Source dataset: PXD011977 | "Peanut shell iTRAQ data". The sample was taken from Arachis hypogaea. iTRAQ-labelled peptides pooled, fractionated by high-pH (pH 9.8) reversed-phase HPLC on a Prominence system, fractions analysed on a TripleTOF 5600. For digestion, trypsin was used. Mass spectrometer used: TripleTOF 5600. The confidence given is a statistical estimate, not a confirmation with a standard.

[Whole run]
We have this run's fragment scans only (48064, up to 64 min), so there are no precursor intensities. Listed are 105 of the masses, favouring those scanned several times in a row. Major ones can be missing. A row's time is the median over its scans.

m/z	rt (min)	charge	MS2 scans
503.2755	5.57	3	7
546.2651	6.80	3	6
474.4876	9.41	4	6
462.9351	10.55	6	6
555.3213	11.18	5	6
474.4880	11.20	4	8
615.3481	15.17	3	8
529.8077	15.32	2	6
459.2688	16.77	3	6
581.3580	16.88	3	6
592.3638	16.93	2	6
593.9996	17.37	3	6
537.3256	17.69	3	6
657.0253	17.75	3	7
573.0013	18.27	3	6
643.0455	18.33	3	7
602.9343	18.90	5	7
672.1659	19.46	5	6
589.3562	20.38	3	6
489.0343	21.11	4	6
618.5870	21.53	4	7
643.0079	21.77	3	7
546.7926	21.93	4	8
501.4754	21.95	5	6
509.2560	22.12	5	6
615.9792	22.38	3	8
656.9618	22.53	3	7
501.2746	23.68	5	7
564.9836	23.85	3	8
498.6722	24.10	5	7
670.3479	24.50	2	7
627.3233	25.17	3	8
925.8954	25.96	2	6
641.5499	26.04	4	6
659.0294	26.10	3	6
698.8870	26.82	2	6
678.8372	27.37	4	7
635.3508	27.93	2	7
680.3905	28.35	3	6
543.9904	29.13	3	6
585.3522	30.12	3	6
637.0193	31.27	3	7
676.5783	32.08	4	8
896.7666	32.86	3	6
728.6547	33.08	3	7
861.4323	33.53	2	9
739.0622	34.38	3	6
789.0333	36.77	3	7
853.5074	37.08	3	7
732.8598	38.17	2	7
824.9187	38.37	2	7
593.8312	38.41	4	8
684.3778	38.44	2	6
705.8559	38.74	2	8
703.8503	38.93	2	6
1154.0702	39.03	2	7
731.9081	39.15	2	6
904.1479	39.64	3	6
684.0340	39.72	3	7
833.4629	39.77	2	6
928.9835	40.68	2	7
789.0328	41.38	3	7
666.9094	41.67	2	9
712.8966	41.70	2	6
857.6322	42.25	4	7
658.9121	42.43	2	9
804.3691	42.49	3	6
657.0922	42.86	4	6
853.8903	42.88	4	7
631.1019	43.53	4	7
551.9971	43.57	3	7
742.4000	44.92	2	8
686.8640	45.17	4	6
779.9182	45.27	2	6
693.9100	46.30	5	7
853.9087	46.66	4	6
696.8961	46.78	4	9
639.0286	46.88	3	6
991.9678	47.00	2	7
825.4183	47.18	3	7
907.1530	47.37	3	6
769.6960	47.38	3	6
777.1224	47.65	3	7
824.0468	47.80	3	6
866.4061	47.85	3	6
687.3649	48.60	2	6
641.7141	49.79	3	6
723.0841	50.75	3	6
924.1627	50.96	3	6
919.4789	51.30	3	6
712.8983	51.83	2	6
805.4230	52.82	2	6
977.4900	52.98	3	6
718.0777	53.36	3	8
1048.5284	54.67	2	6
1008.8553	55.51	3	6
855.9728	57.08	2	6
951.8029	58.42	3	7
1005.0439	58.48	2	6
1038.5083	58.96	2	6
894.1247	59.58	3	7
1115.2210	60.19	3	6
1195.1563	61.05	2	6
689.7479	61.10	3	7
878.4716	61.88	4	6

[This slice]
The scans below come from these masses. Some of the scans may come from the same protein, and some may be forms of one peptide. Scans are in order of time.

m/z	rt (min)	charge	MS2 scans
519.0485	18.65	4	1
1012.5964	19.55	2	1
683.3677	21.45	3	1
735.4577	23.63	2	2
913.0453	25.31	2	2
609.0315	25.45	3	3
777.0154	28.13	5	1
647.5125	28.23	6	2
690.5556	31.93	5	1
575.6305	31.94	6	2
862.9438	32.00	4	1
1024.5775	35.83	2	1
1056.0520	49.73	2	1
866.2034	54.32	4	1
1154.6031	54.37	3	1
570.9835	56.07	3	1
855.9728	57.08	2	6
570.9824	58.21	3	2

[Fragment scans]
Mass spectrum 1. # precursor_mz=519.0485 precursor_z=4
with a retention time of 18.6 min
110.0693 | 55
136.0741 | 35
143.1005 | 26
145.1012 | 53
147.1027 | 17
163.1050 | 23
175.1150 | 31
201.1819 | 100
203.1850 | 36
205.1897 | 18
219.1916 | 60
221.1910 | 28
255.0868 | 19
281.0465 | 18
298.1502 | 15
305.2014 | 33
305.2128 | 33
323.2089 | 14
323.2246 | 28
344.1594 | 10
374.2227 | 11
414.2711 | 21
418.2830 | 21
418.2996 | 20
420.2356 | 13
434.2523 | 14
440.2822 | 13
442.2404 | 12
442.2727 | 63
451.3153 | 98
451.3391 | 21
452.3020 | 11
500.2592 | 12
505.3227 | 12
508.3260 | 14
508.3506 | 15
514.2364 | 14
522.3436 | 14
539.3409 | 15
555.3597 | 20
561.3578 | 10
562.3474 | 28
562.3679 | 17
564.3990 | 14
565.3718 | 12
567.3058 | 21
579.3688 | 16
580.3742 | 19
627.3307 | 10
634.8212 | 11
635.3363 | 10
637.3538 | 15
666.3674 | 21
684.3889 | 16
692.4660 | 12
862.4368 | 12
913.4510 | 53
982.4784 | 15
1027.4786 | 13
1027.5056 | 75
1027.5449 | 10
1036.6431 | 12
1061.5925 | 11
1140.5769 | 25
Best hit: (itraq8)-HIENDNLQLLQK(itraq8)
Confidence: 99%
Protein: ABC transporter domain-containing protein (Ahy_B01g056447, A0A445AZ12)
Fragment assignments: imm(H) 110.07, a1 414.27, b1 442.27, y1 451.32, b2 555.36, y2-H2O 561.36, y2-NH3 562.35, y2 579.37, b8++ 634.82, b3 684.39, y3 692.47, b5 913.45, b6 1027.51, b7 1140.58

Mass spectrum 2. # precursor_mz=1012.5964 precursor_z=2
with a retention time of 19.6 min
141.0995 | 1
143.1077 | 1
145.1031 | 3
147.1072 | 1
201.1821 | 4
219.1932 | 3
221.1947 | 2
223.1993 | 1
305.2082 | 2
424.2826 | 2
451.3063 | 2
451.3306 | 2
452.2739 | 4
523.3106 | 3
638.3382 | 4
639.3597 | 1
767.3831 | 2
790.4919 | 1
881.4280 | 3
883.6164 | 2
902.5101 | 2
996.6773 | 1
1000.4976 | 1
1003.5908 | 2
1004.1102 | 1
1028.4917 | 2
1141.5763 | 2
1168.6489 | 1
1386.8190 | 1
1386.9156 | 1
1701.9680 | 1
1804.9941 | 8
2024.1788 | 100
Best hit: (itraq8)-FADENFIK(itraq8)K(itraq8)
Confidence: 90%
Protein: Peptidyl-prolyl cis-trans isomerase (Ahy_B09g098848, A0A444XS96)
Fragment assignments: cleaved tag 305.21, a1 424.28, y1 451.31, b1 452.27, b2 523.31, b3 638.34, b4 767.38, b5 881.43, y2 883.62, y3 996.68, a6 1000.50, precursor-H2O++ 1003.59, b6 1028.49, b7 1141.58, precursor 2024.18

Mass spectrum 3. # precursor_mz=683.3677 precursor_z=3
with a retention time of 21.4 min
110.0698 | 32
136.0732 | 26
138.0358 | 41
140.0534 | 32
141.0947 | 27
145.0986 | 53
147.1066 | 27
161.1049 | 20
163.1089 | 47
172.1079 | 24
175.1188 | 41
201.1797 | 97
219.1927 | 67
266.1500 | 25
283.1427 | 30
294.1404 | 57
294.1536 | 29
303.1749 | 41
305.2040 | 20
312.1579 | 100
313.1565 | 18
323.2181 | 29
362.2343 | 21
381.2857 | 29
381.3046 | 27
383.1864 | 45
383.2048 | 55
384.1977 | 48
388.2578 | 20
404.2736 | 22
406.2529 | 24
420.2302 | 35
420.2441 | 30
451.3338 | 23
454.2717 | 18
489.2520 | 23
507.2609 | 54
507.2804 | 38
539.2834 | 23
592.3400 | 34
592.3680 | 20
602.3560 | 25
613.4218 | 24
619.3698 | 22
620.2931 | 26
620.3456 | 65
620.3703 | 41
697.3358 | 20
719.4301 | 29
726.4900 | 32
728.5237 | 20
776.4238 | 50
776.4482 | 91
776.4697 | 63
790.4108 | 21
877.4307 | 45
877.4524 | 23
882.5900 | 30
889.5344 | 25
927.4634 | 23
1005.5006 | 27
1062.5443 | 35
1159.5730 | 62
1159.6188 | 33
Best hit: (itraq8)-DSLVGIPGQSGLSTEQR
Confidence: 99%
Protein: ABC transporter domain-containing protein (Ahy_B01g056447, A0A445AZ12)
Fragment assignments: y1 175.12, internal PGQ 283.14, y2 303.17, b1 420.24, b2-H2O 489.25, b2 507.28, a3 592.37, b3-H2O 602.36, y5 620.29, b3 620.35, b4 719.43, b5 776.45, y7 790.41, y8 877.43, b6 889.53, y9 1005.50, y11 1159.57

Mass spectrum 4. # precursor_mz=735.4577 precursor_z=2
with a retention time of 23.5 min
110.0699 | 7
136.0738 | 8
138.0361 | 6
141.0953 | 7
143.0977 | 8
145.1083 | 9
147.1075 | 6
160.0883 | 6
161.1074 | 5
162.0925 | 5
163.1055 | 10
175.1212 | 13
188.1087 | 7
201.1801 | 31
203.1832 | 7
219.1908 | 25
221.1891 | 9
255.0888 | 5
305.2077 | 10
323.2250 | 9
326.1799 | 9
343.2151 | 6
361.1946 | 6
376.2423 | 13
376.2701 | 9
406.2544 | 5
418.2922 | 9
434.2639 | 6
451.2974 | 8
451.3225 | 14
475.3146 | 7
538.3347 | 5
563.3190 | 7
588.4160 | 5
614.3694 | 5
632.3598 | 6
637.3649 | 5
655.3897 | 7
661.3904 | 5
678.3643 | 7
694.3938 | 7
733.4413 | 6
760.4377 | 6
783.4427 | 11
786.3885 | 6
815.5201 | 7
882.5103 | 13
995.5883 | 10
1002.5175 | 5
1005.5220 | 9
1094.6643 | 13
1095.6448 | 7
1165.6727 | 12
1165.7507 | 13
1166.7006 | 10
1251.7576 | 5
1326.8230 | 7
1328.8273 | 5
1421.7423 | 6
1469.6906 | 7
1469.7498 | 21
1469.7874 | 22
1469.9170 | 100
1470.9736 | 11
Best hit: (itraq8)-AVLVQVVNPAR
Confidence: 99%
Protein: alpha,alpha-trehalose-phosphate synthase (UDP-forming) (Ahy_A03g015044, A0A445DZI3)
Fragment assignments: y1 175.12, y3-NH3 326.18, y3 343.22, b1 376.24, b2 475.31, y6 655.39, y7 783.44, b5 815.52, y8 882.51, y9 995.59, y10 1094.66

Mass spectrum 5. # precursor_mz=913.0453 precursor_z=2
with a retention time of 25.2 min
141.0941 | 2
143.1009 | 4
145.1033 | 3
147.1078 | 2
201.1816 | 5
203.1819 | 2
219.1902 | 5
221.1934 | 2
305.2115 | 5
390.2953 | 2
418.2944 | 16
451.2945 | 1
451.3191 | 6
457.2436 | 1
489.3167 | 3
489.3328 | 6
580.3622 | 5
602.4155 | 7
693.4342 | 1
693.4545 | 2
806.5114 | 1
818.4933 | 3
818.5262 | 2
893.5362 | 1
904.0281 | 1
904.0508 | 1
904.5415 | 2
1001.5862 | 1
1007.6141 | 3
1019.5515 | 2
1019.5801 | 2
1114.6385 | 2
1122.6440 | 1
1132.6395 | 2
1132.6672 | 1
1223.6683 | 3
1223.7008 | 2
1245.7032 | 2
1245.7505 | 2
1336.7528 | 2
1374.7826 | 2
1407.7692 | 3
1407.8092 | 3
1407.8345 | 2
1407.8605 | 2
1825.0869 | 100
Best hit: (itraq8)-IALTDNSIIEK(itraq8)
Confidence: 99%
Protein: 60S ribosomal protein (Ahy_B05g074249, A0A444YYB3)
Fragment assignments: cleaved tag 305.21, a1 390.30, b1 418.29, y1 451.32, b2 489.33, y2 580.36, b3 602.42, y3 693.45, b5 818.49, precursor-H2O++ 904.05, precursor-NH3++ 904.54, y6 1007.61, b7 1019.58, b8-H2O 1114.64, y7 1122.64, b8 1132.64, y8 1223.67, b9 1245.75, y9 1336.75, b10 1374.78, y10 1407.81, precursor 1825.09

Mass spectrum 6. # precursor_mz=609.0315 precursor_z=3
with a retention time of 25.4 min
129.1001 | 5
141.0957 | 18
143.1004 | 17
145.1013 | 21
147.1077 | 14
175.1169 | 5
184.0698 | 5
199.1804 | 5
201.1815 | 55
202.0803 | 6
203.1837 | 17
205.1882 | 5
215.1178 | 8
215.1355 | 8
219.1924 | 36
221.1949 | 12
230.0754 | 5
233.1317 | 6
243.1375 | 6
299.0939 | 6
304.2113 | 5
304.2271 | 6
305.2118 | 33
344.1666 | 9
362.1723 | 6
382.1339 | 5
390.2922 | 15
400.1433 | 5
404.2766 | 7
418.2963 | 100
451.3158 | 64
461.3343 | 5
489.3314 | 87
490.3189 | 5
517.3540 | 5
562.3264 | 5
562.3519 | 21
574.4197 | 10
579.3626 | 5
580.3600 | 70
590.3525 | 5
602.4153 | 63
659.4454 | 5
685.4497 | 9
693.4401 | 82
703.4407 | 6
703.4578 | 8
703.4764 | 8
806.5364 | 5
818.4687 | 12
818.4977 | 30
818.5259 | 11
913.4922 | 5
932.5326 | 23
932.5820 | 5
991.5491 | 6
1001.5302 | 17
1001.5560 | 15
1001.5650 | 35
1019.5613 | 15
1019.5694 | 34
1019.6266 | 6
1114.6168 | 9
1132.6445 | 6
The same neutral mass as scan 5, in a different charge state and at about the same time. The peaks in common include scan 5's b2, b3, b5, b7, b8, y1, y2 and y3.
Best hit: (itraq8)-IALTDNSIIEK(itraq8)
Confidence: 99%
Protein: 60S ribosomal protein (Ahy_B05g074249, A0A444YYB3)
Fragment assignments: internal NS-H2O 184.07, internal NS 202.08, internal DN 230.08, cleaved tag 305.21, b1 418.30, y1 451.32, a2 461.33, b2 489.33, y2-H2O 562.35, a3 574.42, y2 580.36, b3 602.42, b4-H2O 685.45, y3 693.44, b4 703.46, y4 806.54, b5 818.50, b6 932.53, b7-H2O 1001.56, b7 1019.57, b8 1132.64

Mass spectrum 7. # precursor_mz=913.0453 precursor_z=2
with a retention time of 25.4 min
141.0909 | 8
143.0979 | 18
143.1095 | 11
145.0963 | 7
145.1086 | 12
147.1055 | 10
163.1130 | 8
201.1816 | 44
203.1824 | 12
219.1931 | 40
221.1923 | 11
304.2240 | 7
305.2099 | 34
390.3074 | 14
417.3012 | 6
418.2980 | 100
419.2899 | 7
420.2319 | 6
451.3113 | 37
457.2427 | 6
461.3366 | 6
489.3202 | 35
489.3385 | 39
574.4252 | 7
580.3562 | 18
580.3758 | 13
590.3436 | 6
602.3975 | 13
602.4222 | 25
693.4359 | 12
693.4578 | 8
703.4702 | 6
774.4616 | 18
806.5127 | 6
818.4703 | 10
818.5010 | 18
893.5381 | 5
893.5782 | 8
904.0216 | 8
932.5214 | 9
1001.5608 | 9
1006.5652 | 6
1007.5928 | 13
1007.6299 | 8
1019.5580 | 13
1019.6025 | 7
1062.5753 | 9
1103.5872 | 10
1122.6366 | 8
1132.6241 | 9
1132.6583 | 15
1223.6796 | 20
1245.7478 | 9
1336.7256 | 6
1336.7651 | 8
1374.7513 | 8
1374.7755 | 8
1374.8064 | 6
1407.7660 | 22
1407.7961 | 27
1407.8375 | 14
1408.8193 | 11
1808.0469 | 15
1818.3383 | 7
Same precursor as scan 5 and at about the same time. Shared peaks include scan 5's b10, y1, y2, y6, y7, y8, y9 and y10.
Best hit: (itraq8)-IALTDNSIIEK(itraq8)
Confidence: 99%
Protein: 60S ribosomal protein (Ahy_B05g074249, A0A444YYB3)
Fragment assignments: a1 390.31, b1 418.30, y1 451.31, a2 461.34, b2 489.34, a3 574.43, y2 580.36, b3 602.42, y3 693.44, b4 703.47, b5 818.50, y5 893.58, b6 932.52, b7-H2O 1001.56, y6 1007.59, b7 1019.56, y7 1122.64, b8 1132.66, y8 1223.68, b9 1245.75, y9 1336.77, b10 1374.78, y10 1407.80

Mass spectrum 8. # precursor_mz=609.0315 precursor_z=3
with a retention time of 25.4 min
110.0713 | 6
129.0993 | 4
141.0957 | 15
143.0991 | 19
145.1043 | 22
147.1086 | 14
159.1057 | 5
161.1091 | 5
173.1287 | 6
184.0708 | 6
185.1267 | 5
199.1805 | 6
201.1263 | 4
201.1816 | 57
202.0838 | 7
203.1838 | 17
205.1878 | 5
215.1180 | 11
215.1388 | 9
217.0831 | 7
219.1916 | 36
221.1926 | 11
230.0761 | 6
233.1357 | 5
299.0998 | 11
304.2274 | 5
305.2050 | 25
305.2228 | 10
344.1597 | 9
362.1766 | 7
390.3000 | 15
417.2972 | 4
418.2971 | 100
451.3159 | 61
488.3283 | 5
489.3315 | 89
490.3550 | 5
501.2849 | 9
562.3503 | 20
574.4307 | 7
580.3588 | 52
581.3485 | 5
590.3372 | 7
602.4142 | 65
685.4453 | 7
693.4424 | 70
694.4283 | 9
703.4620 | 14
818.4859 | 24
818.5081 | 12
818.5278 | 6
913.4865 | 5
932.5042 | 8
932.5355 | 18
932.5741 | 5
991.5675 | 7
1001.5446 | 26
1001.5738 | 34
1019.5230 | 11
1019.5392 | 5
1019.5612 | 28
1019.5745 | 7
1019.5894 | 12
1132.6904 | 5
The same precursor as scan 6 and at about the same time. Recurring here: scan 6's b3, b4, b5, b6, b7, y1, y2 and y3.
Best hit: (itraq8)-IALTDNSIIEK(itraq8)
Confidence: 99%
Protein: 60S ribosomal protein (Ahy_B05g074249, A0A444YYB3)
Fragment assignments: internal AL 185.13, internal LT 215.14, internal TD 217.08, internal DN 230.08, a1 390.30, b1 418.30, y1 451.32, b2 489.33, y2-H2O 562.35, y2 580.36, b3 602.41, b4-H2O 685.45, y3 693.44, b4 703.46, b5 818.49, b6 932.54, a7 991.57, b7-H2O 1001.54, b7 1019.56

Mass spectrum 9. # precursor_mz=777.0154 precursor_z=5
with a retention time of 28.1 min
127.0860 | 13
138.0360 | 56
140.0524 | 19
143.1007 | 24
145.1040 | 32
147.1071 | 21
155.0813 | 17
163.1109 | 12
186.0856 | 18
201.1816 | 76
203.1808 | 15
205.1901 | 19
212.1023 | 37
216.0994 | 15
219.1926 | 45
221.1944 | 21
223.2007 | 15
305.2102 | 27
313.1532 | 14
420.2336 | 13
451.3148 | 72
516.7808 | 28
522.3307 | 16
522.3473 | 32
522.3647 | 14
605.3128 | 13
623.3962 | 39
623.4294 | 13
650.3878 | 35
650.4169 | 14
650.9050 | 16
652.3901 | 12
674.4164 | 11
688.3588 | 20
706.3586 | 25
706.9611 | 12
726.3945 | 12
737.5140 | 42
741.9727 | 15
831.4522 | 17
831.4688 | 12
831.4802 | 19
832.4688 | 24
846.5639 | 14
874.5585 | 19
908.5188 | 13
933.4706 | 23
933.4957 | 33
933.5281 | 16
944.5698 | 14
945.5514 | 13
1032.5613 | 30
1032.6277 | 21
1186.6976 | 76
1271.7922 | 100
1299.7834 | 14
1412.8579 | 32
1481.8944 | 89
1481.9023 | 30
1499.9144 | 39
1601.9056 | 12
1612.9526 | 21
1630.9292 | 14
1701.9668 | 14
Best hit: (itraq8)-K(itraq8)HTGPGILSM(ox)ANAGQNTNGSQFFIC(cam)TAK(itraq8) picked at isotope +2
Confidence: 55%
Other candidates: (itraq8)-K(itraq8)HTGPGILSM(ox)ANAGQNTN(deam)GSQFFIC(cam)TAK(itraq8) picked at isotope +1 - 20%; (itraq8)-K(itraq8)HTGPGILSM(ox)AN(deam)AGQNTNGSQFFIC(cam)TAK(itraq8) picked at isotope +1 - 5%
Either deamidation, or the instrument picked a heavier isotope.
Protein: Peptidyl-prolyl cis-trans isomerase (Ahy_B09g098848, A0A444XS96)
Fragment assignments, assuming the first: internal GPG 212.10, cleaved tag 305.21, y1 451.31, y2 522.35, y3 623.40, b7++ 650.39, b1 737.51, a2 846.56, b2 874.56, b4 1032.63, b6 1186.70, a7 1271.79, b7 1299.78, b8 1412.86, b9-H2O 1481.90, b9 1499.91

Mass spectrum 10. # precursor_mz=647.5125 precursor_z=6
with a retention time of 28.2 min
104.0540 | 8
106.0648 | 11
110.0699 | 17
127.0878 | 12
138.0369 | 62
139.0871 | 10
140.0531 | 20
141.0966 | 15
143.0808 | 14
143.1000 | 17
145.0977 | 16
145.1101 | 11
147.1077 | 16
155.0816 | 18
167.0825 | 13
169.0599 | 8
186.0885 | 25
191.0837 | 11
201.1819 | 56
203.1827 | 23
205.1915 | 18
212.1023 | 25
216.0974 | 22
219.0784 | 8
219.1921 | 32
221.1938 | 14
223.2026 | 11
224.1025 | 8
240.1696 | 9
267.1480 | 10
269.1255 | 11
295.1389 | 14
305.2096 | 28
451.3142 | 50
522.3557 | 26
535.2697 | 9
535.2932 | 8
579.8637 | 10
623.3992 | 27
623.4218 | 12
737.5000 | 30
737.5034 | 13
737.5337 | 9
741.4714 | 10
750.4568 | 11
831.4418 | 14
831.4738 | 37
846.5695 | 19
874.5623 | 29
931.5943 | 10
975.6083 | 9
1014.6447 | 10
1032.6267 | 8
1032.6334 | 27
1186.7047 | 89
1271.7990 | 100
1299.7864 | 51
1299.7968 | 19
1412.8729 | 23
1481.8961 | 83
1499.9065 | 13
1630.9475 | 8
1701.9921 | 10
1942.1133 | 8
Best hit: (itraq8)-K(itraq8)HTGPGILSM(ox)ANAGQNTNGSQFFIC(cam)TAK(itraq8) picked at isotope +1
Confidence: 55%
Other candidates: (itraq8)-K(itraq8)HTGPGILSM(ox)ANAGQNTN(deam)GSQFFIC(cam)TAK(itraq8) - 20%; (itraq8)-K(itraq8)HTGPGILSM(ox)AN(deam)AGQNTNGSQFFIC(cam)TAK(itraq8) - 5%
Either deamidation, or the instrument picked a heavier isotope.
Protein: Peptidyl-prolyl cis-trans isomerase (Ahy_B09g098848, A0A444XS96), if the peptide is right
Fragment assignments, assuming the first: imm(M) 104.05, imm(H) 110.07, internal GPG 212.10, cleaved tag 305.21, y1 451.31, y2 522.36, y3 623.40, b1 737.50, b9++ 750.46, a2 846.57, b2 874.56, b3 975.61, b4 1032.63, b6 1186.70, a7 1271.80, b7 1299.80, b8 1412.87, b9-H2O 1481.90, b9 1499.91

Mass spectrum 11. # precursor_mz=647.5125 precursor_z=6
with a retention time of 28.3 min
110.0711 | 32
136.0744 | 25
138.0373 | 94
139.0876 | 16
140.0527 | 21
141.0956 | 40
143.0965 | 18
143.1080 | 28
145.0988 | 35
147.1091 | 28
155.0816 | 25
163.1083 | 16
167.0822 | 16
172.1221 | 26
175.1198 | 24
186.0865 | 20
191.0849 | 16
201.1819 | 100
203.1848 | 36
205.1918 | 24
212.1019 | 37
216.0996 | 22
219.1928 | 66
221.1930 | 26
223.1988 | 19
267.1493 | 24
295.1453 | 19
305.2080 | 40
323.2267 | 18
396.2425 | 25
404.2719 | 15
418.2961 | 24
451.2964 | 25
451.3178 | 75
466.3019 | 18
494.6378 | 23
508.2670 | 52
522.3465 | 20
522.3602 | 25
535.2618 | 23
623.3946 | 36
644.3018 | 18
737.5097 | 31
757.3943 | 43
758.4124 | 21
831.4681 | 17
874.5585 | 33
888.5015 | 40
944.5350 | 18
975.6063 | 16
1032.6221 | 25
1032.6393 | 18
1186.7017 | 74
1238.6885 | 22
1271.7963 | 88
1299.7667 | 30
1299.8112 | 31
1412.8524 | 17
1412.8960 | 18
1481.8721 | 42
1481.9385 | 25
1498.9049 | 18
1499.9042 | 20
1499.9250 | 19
Best hit: (itraq8)-K(itraq8)HTGPGILSM(ox)ANAGQNTNGSQFFIC(cam)TAK(itraq8) picked at isotope +1
Confidence: 45%
Other candidates: (itraq8)-K(itraq8)HTGPGILSM(ox)ANAGQNTN(deam)GSQFFIC(cam)TAK(itraq8) - 20%; (itraq8)-K(itraq8)HTGPGILSM(ox)AN(deam)AGQNTNGSQFFIC(cam)TAK(itraq8) - 5%
Either deamidation, or the instrument picked a heavier isotope.
Protein: Peptidyl-prolyl cis-trans isomerase (Ahy_B09g098848, A0A444XS96), if the peptide is right
Fragment assignments, assuming the first: imm(H) 110.07, internal GPG 212.10, b6+++ 396.24, y1 451.32, y2 522.36, y3 623.39, b1 737.51, b2 874.56, b3 975.61, b4 1032.64, b6 1186.70, a7 1271.80, b7 1299.81, b8 1412.90, b9 1499.93

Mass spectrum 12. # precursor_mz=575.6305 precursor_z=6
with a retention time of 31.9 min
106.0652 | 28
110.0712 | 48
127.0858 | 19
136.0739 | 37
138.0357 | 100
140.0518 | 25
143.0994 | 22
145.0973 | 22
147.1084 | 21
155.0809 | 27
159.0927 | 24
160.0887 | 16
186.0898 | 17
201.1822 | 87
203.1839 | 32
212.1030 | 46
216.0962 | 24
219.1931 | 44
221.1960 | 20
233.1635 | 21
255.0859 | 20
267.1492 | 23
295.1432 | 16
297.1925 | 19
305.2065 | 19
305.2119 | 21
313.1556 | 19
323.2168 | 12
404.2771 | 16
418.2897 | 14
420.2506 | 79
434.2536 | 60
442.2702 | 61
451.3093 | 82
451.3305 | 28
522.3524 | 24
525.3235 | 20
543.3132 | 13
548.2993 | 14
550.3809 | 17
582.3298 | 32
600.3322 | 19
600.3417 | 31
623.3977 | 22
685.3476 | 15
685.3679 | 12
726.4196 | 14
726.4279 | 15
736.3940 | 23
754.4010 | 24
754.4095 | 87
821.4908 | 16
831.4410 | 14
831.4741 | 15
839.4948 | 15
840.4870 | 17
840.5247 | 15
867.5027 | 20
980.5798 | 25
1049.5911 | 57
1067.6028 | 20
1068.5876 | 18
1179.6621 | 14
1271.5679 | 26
Best hit: (itraq8)-HTGPGILSM(ox)ANAGQNTNGSQFFIC(cam)TAK(itraq8) picked at isotope +2
Confidence: 60%
Other candidates: (itraq8)-HTGPGILSM(ox)ANAGQNTN(deam)GSQFFIC(cam)TAK(itraq8) picked at isotope +1 - 20%; (itraq8)-HTGPGILSM(ox)AN(deam)AGQNTNGSQFFIC(cam)TAK(itraq8) picked at isotope +1 - 5%
Either deamidation, or the instrument picked a heavier isotope.
Protein: Peptidyl-prolyl cis-trans isomerase (Ahy_B09g098848, A0A444XS96)
Fragment assignments, assuming the first: imm(H) 110.07, internal GPG 212.10, cleaved tag 305.21, b6++ 434.25, b1 442.27, y1 451.31, y2 522.35, b2 543.31, b3-H2O 582.33, b3 600.34, y3 623.40, a5 726.42, b5-H2O 736.39, b5 754.41, a6 839.49, b6 867.50, b7 980.58, b8-H2O 1049.59, b8 1067.60

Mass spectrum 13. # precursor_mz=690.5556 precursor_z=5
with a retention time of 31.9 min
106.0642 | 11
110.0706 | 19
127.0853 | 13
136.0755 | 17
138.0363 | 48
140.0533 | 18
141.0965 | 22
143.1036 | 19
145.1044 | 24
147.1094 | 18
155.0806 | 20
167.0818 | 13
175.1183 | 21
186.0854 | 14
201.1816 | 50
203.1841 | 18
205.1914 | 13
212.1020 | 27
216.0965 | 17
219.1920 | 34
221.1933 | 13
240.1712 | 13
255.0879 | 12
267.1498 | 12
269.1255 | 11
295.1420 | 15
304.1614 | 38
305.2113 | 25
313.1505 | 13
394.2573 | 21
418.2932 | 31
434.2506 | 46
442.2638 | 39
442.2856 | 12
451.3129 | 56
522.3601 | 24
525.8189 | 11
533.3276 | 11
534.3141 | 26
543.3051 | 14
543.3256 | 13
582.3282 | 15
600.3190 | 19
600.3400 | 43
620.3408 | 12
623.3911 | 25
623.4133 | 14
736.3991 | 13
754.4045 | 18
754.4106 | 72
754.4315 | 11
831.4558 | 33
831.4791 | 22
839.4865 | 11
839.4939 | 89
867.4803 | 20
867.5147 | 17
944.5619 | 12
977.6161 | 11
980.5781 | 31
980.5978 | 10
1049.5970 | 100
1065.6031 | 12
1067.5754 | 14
Best hit: (itraq8)-HTGPGILSM(ox)ANAGQNTNGSQFFIC(cam)TAK(itraq8) picked at isotope +2
Confidence: 60%
Other candidates: (itraq8)-HTGPGILSM(ox)ANAGQNTN(deam)GSQFFIC(cam)TAK(itraq8) picked at isotope +1 - 20%
Either deamidation, or the instrument picked a heavier isotope.
Protein: Peptidyl-prolyl cis-trans isomerase (Ahy_B09g098848, A0A444XS96), if the peptide is right
Fragment assignments, assuming the first: imm(H) 110.07, internal GPG 212.10, cleaved tag 305.21, internal TGPG 313.15, b6++ 434.25, b1 442.26, y1 451.31, y2 522.36, b8++ 534.31, b2 543.33, b3-H2O 582.33, b3 600.34, y3 623.41, b5-H2O 736.40, b5 754.41, b6 867.51, b7 980.58, b8-H2O 1049.60

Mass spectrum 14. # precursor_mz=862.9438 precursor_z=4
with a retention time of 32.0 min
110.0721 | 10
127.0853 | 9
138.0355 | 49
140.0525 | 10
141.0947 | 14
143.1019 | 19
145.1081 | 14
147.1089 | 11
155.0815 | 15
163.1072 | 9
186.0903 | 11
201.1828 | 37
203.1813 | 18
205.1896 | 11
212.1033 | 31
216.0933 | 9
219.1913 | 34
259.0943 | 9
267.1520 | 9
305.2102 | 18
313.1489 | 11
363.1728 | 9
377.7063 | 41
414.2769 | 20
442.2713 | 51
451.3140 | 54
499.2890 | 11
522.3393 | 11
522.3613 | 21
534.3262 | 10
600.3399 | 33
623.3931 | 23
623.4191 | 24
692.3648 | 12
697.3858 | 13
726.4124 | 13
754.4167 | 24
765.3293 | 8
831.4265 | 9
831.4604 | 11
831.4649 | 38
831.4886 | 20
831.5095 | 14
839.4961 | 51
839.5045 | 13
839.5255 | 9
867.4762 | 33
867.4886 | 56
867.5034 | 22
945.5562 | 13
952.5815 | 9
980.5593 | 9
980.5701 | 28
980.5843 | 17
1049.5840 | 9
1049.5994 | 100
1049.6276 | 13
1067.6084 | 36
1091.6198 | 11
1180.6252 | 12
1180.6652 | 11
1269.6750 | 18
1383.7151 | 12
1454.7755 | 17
Best hit: (itraq8)-HTGPGILSM(ox)ANAGQNTNGSQFFIC(cam)TAK(itraq8) picked at isotope +2
Confidence: 60%
Other candidates: (itraq8)-HTGPGILSM(ox)ANAGQNTN(deam)GSQFFIC(cam)TAK(itraq8) picked at isotope +1 - 20%; (itraq8)-HTGPGILSM(ox)AN(deam)AGQNTNGSQFFIC(cam)TAK(itraq8) picked at isotope +1 - 5%
Either deamidation, or the instrument picked a heavier isotope.
Protein: Peptidyl-prolyl cis-trans isomerase (Ahy_B09g098848, A0A444XS96)
Fragment assignments, assuming the first: imm(H) 110.07, internal GPG 212.10, cleaved tag 305.21, internal TGPG 313.15, b5++ 377.71, a1 414.28, b1 442.27, y1 451.31, y2 522.36, b3 600.34, y3 623.39, b4 697.39, b5 754.42, a6 839.50, b6 867.50, a7 952.58, b7 980.58, b8-H2O 1049.60, b8 1067.61

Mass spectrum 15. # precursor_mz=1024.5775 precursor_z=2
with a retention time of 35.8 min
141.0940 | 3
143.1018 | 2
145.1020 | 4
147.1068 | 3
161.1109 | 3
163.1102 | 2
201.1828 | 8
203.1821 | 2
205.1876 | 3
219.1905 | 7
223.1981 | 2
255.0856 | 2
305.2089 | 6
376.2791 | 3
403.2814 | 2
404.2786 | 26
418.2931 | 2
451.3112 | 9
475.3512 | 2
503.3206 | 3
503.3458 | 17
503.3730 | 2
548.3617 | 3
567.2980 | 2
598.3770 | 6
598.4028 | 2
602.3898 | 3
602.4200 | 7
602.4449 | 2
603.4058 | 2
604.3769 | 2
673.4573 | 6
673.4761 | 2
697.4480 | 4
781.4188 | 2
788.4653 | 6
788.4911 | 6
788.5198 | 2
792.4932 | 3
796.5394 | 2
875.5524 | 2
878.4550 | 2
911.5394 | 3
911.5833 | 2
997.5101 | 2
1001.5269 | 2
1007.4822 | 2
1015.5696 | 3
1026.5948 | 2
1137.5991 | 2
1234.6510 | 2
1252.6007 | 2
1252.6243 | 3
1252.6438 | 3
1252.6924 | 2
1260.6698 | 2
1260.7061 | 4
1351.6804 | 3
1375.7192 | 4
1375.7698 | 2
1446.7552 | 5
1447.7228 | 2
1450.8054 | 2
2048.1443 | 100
Best hit: unknown

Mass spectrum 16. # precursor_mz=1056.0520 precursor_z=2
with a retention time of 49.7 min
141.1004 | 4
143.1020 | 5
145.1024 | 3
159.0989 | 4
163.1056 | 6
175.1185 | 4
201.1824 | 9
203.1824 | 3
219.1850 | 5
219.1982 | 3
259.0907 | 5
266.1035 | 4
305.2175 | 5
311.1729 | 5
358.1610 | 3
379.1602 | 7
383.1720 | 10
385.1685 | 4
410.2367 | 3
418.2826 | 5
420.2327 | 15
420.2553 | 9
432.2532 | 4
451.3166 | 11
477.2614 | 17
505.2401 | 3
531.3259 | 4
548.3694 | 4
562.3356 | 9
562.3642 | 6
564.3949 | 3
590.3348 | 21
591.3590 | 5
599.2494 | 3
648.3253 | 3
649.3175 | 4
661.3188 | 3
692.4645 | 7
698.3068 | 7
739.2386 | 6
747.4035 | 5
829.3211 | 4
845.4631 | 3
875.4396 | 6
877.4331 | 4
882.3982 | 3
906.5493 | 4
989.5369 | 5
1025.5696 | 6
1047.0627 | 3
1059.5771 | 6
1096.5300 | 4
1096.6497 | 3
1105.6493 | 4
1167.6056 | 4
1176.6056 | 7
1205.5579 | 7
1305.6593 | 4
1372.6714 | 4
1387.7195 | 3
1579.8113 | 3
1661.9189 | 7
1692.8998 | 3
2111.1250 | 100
Best hit: (itraq8)-DGLPEEMEVLYVGSLR
Confidence: 99%
Protein: alpha,alpha-trehalose-phosphate synthase (UDP-forming) (Ahy_A03g015044, A0A445DZI3)
Fragment assignments: y1 175.12, b1 420.23, y4 432.25, b2 477.26, y5 531.33, a3 562.34, b3 590.33, y11++ 648.33, y8 906.55, precursor-H2O++ 1047.06, b8 1205.56

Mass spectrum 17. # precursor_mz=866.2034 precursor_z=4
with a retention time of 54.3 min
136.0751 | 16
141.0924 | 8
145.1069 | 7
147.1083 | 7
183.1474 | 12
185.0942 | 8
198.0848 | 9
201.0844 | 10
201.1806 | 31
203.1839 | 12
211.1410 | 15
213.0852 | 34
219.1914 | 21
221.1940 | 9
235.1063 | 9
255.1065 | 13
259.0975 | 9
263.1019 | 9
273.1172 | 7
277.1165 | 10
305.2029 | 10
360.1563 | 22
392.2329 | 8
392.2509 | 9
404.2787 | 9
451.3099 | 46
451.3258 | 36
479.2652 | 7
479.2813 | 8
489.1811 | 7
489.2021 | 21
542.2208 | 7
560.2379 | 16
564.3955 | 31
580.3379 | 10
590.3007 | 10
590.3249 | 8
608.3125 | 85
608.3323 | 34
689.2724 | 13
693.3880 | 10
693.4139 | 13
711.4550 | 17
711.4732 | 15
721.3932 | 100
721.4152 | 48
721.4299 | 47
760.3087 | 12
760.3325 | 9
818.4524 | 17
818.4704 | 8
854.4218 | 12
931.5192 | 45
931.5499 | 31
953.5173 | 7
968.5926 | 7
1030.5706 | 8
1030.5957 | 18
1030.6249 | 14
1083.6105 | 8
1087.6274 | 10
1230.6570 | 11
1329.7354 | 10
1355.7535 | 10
Best hit: (itraq8)-SSELPLVGNTAPDFEAEAVFDQEFIK(itraq8)
Confidence: 99%
Protein: thioredoxin-dependent peroxiredoxin (Ahy_A02g005667, A0A445E7Y2)
Fragment assignments: internal GNT-H2O 255.11, internal GNT 273.12, internal PDF 360.16, b1 392.25, y1 451.33, b2 479.28, internal PDFEA 560.24, y2 564.40, b3-H2O 590.30, b3 608.31, internal PDFEAE 689.27, y3 711.47, b4 721.39, b5 818.45, b6 931.55, b7 1030.60, y6 1083.61, b8 1087.63, y7 1230.66, y8 1329.74, b11-H2O 1355.75

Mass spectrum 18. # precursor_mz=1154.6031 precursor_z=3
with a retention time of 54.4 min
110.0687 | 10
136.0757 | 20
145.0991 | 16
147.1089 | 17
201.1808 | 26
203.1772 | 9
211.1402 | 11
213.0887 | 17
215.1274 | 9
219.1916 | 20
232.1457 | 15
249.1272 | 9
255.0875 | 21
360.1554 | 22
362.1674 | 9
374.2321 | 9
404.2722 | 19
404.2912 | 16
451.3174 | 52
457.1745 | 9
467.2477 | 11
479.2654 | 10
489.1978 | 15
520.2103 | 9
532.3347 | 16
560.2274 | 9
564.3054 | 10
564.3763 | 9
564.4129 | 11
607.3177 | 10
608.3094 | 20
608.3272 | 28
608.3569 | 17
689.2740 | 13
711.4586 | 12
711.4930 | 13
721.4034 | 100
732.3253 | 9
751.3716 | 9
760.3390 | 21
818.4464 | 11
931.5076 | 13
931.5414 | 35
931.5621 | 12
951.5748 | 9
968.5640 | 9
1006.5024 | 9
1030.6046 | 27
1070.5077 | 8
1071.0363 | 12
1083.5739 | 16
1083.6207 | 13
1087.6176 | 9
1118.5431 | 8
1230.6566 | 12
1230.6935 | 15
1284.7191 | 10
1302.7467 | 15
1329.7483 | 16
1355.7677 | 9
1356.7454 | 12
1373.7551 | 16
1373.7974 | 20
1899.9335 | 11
The same neutral mass as scan 17, in a different charge state and at about the same time. Recurring here: that scan's b5, b6, b7, b8, y1, y3, y7 and y8.
Best hit: (itraq8)-SSELPLVGNTAPDFEAEAVFDQEFIK(itraq8)
Confidence: 99%
Protein: thioredoxin-dependent peroxiredoxin (Ahy_A02g005667, A0A445E7Y2)
Fragment assignments: internal PDF 360.16, internal VFD 362.17, y1 451.32, internal PDFE 489.20, y2 564.41, y7-NH3++ 607.32, b3 608.33, internal PDFEAE 689.27, y3 711.46, b4 721.40, b5 818.45, b6 931.54, y5 968.56, b7 1030.60, b8 1087.62, y7 1230.66, b10-H2O 1284.72, b10 1302.75, y8 1329.75, b11-H2O 1355.77, b11-NH3 1356.75, b11 1373.76

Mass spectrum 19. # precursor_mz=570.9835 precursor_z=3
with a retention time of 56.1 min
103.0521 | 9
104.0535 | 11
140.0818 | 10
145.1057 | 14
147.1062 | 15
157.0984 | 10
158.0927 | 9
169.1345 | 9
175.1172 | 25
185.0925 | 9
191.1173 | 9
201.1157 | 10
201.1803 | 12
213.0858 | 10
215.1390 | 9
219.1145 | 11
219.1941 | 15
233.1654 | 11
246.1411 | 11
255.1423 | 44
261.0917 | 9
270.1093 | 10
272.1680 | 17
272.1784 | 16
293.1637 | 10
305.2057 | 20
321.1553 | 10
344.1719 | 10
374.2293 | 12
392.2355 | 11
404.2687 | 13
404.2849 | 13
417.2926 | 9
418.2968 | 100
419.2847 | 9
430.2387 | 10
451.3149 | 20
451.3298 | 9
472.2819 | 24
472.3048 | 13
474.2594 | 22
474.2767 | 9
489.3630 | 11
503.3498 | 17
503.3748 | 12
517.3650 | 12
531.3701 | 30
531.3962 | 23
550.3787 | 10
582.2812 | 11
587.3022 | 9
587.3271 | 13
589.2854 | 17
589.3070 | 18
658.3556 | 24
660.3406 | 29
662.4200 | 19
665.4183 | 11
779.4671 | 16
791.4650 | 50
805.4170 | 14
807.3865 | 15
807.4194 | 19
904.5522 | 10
Best hit: (itraq8)-IIMELFADTTPR
Confidence: 99%
Protein: Peptidyl-prolyl cis-trans isomerase (Ahy_B09g098848, A0A444XS96)
Fragment assignments: imm(M) 104.05, y1-NH3 158.09, y1 175.12, y2-NH3 255.14, y2 272.17, b1 418.30, y4 474.26, a2 503.37, b2 531.37, y10-NH3++ 582.28, y5 589.29, y6 660.34, b3 662.42, b4 791.47, y7 807.39, b5 904.55

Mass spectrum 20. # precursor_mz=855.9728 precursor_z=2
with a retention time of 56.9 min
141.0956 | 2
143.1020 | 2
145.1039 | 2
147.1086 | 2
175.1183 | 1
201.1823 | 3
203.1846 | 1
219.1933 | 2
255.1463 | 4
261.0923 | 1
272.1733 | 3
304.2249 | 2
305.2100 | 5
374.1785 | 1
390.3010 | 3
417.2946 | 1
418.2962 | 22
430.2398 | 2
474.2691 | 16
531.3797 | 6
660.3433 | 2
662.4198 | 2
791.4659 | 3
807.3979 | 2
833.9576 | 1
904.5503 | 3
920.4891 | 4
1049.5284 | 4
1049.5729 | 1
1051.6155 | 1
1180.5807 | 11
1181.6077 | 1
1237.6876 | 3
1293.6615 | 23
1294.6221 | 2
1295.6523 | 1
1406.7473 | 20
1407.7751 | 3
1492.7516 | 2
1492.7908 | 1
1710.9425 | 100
The same neutral mass as scan 19, at another charge. Recurring here: that scan's b3, b4, b5, y1, y2, y4, y6 and y7.
Best hit: (itraq8)-IIMELFADTTPR
Confidence: 99%
Protein: Peptidyl-prolyl cis-trans isomerase (Ahy_B09g098848, A0A444XS96)
Fragment assignments: y1 175.12, y2-NH3 255.15, internal ME 261.09, y2 272.17, internal IME 374.18, a1 390.30, b1 418.30, y4 474.27, b2 531.38, y6 660.34, b3 662.42, b4 791.47, y7 807.40, b5 904.55, y8 920.49, y9 1049.53, b6 1051.62, y10 1180.58, b8 1237.69, y11 1293.66, precursor 1710.94

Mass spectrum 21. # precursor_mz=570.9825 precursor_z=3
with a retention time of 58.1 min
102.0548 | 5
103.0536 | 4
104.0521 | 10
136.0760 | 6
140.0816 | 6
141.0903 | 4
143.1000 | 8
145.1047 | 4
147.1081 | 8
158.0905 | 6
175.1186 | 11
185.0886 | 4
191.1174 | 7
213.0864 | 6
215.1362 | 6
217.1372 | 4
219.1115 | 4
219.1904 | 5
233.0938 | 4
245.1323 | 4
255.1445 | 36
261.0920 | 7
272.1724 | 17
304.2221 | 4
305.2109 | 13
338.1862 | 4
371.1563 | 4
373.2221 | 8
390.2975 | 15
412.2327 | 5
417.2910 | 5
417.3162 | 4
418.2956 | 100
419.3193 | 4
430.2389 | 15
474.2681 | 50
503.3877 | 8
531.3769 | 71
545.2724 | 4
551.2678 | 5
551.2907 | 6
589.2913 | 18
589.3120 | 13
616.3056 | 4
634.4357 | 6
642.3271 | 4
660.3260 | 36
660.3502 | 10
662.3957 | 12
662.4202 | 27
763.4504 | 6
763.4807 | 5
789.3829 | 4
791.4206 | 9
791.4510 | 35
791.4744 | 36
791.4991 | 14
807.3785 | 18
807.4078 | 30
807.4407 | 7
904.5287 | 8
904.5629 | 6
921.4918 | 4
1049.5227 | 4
The same precursor as scan 19, but 2 min later. The peaks in common include that scan's b3, b4, b5, y1, y2, y4, y5 and y6.
Best hit: (itraq8)-IIMELFADTTPR
Confidence: 99%
Protein: Peptidyl-prolyl cis-trans isomerase (Ahy_B09g098848, A0A444XS96)
Fragment assignments: imm(E) 102.05, imm(M) 104.05, y1-NH3 158.09, y1 175.12, internal FA-CO 191.12, internal IM-CO 217.14, internal FA 219.11, internal ME-CO 233.09, internal IM 245.13, y2-NH3 255.14, internal ME 261.09, y2 272.17, cleaved tag 305.21, y3 373.22, a1 390.30, b1 418.30, y4 474.27, a2 503.39, b2 531.38, y5 589.29, a3 634.44, y6-H2O 642.33, y6 660.33, b3 662.42, y7-H2O 789.38, b4 791.47, y7 807.41, b5 904.56, y9 1049.52

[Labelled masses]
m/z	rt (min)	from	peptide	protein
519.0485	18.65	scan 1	(itraq8)-HIENDNLQLLQK(itraq8)	ABC transporter domain-containing protein (A0A445AZ12)
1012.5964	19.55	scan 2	(itraq8)-FADENFIK(itraq8)K(itraq8)	Peptidyl-prolyl cis-trans isomerase (A0A444XS96)
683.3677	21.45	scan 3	(itraq8)-DSLVGIPGQSGLSTEQR	ABC transporter domain-containing protein (A0A445AZ12)
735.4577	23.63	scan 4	(itraq8)-AVLVQVVNPAR	alpha,alpha-trehalose-phosphate synthase (UDP-forming) (A0A445DZI3)
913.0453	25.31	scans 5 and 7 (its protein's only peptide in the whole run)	(itraq8)-IALTDNSIIEK(itraq8)	60S ribosomal protein (A0A444YYB3) (rests on one peptide)
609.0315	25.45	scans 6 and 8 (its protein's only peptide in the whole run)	(itraq8)-IALTDNSIIEK(itraq8)	60S ribosomal protein (A0A444YYB3) (rests on one peptide)
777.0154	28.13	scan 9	(itraq8)-K(itraq8)HTGPGILSM(ox)ANAGQNTNGSQFFIC(cam)TAK(itraq8) picked at isotope +2 (uncertain)	Peptidyl-prolyl cis-trans isomerase (A0A444XS96)
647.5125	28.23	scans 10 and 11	(itraq8)-K(itraq8)HTGPGILSM(ox)ANAGQNTNGSQFFIC(cam)TAK(itraq8) picked at isotope +1 (uncertain)	Peptidyl-prolyl cis-trans isomerase (A0A444XS96), if the peptide is right
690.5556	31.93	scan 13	(itraq8)-HTGPGILSM(ox)ANAGQNTNGSQFFIC(cam)TAK(itraq8) picked at isotope +2 (uncertain)	Peptidyl-prolyl cis-trans isomerase (A0A444XS96), if the peptide is right
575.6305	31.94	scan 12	(itraq8)-HTGPGILSM(ox)ANAGQNTNGSQFFIC(cam)TAK(itraq8) picked at isotope +2 (uncertain)	Peptidyl-prolyl cis-trans isomerase (A0A444XS96)
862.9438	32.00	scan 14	(itraq8)-HTGPGILSM(ox)ANAGQNTNGSQFFIC(cam)TAK(itraq8) picked at isotope +2 (uncertain)	Peptidyl-prolyl cis-trans isomerase (A0A444XS96)
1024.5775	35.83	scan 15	unlabelled	-
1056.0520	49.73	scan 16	(itraq8)-DGLPEEMEVLYVGSLR	alpha,alpha-trehalose-phosphate synthase (UDP-forming) (A0A445DZI3)
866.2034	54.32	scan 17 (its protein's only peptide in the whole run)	(itraq8)-SSELPLVGNTAPDFEAEAVFDQEFIK(itraq8)	thioredoxin-dependent peroxiredoxin (A0A445E7Y2) (rests on one peptide)
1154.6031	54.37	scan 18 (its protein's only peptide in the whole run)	(itraq8)-SSELPLVGNTAPDFEAEAVFDQEFIK(itraq8)	thioredoxin-dependent peroxiredoxin (A0A445E7Y2) (rests on one peptide)
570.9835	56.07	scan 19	(itraq8)-IIMELFADTTPR	Peptidyl-prolyl cis-trans isomerase (A0A444XS96)
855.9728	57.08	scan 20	(itraq8)-IIMELFADTTPR	Peptidyl-prolyl cis-trans isomerase (A0A444XS96)
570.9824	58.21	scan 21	(itraq8)-IIMELFADTTPR	Peptidyl-prolyl cis-trans isomerase (A0A444XS96)

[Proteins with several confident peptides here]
- Scans 1 and 3: 2 peptides of ABC transporter domain-containing protein (Ahy_B01g056447, A0A445AZ12). These scans cover residues 110-121 and 991-1007 of its 1450 residues.
- Scans 2, 9, 12, 14, 19, 20 and 21: 4 peptides of Peptidyl-prolyl cis-trans isomerase (Ahy_B09g098848, A0A444XS96). These scans cover residues 20-31 and 90-125 of its 226 residues. Scans 10, 11 and 13 may belong here too.
- Scans 4 and 16: 2 peptides of alpha,alpha-trehalose-phosphate synthase (UDP-forming) (Ahy_A03g015044, A0A445DZI3). These scans cover residues 99-114 and 373-383 of its 865 residues.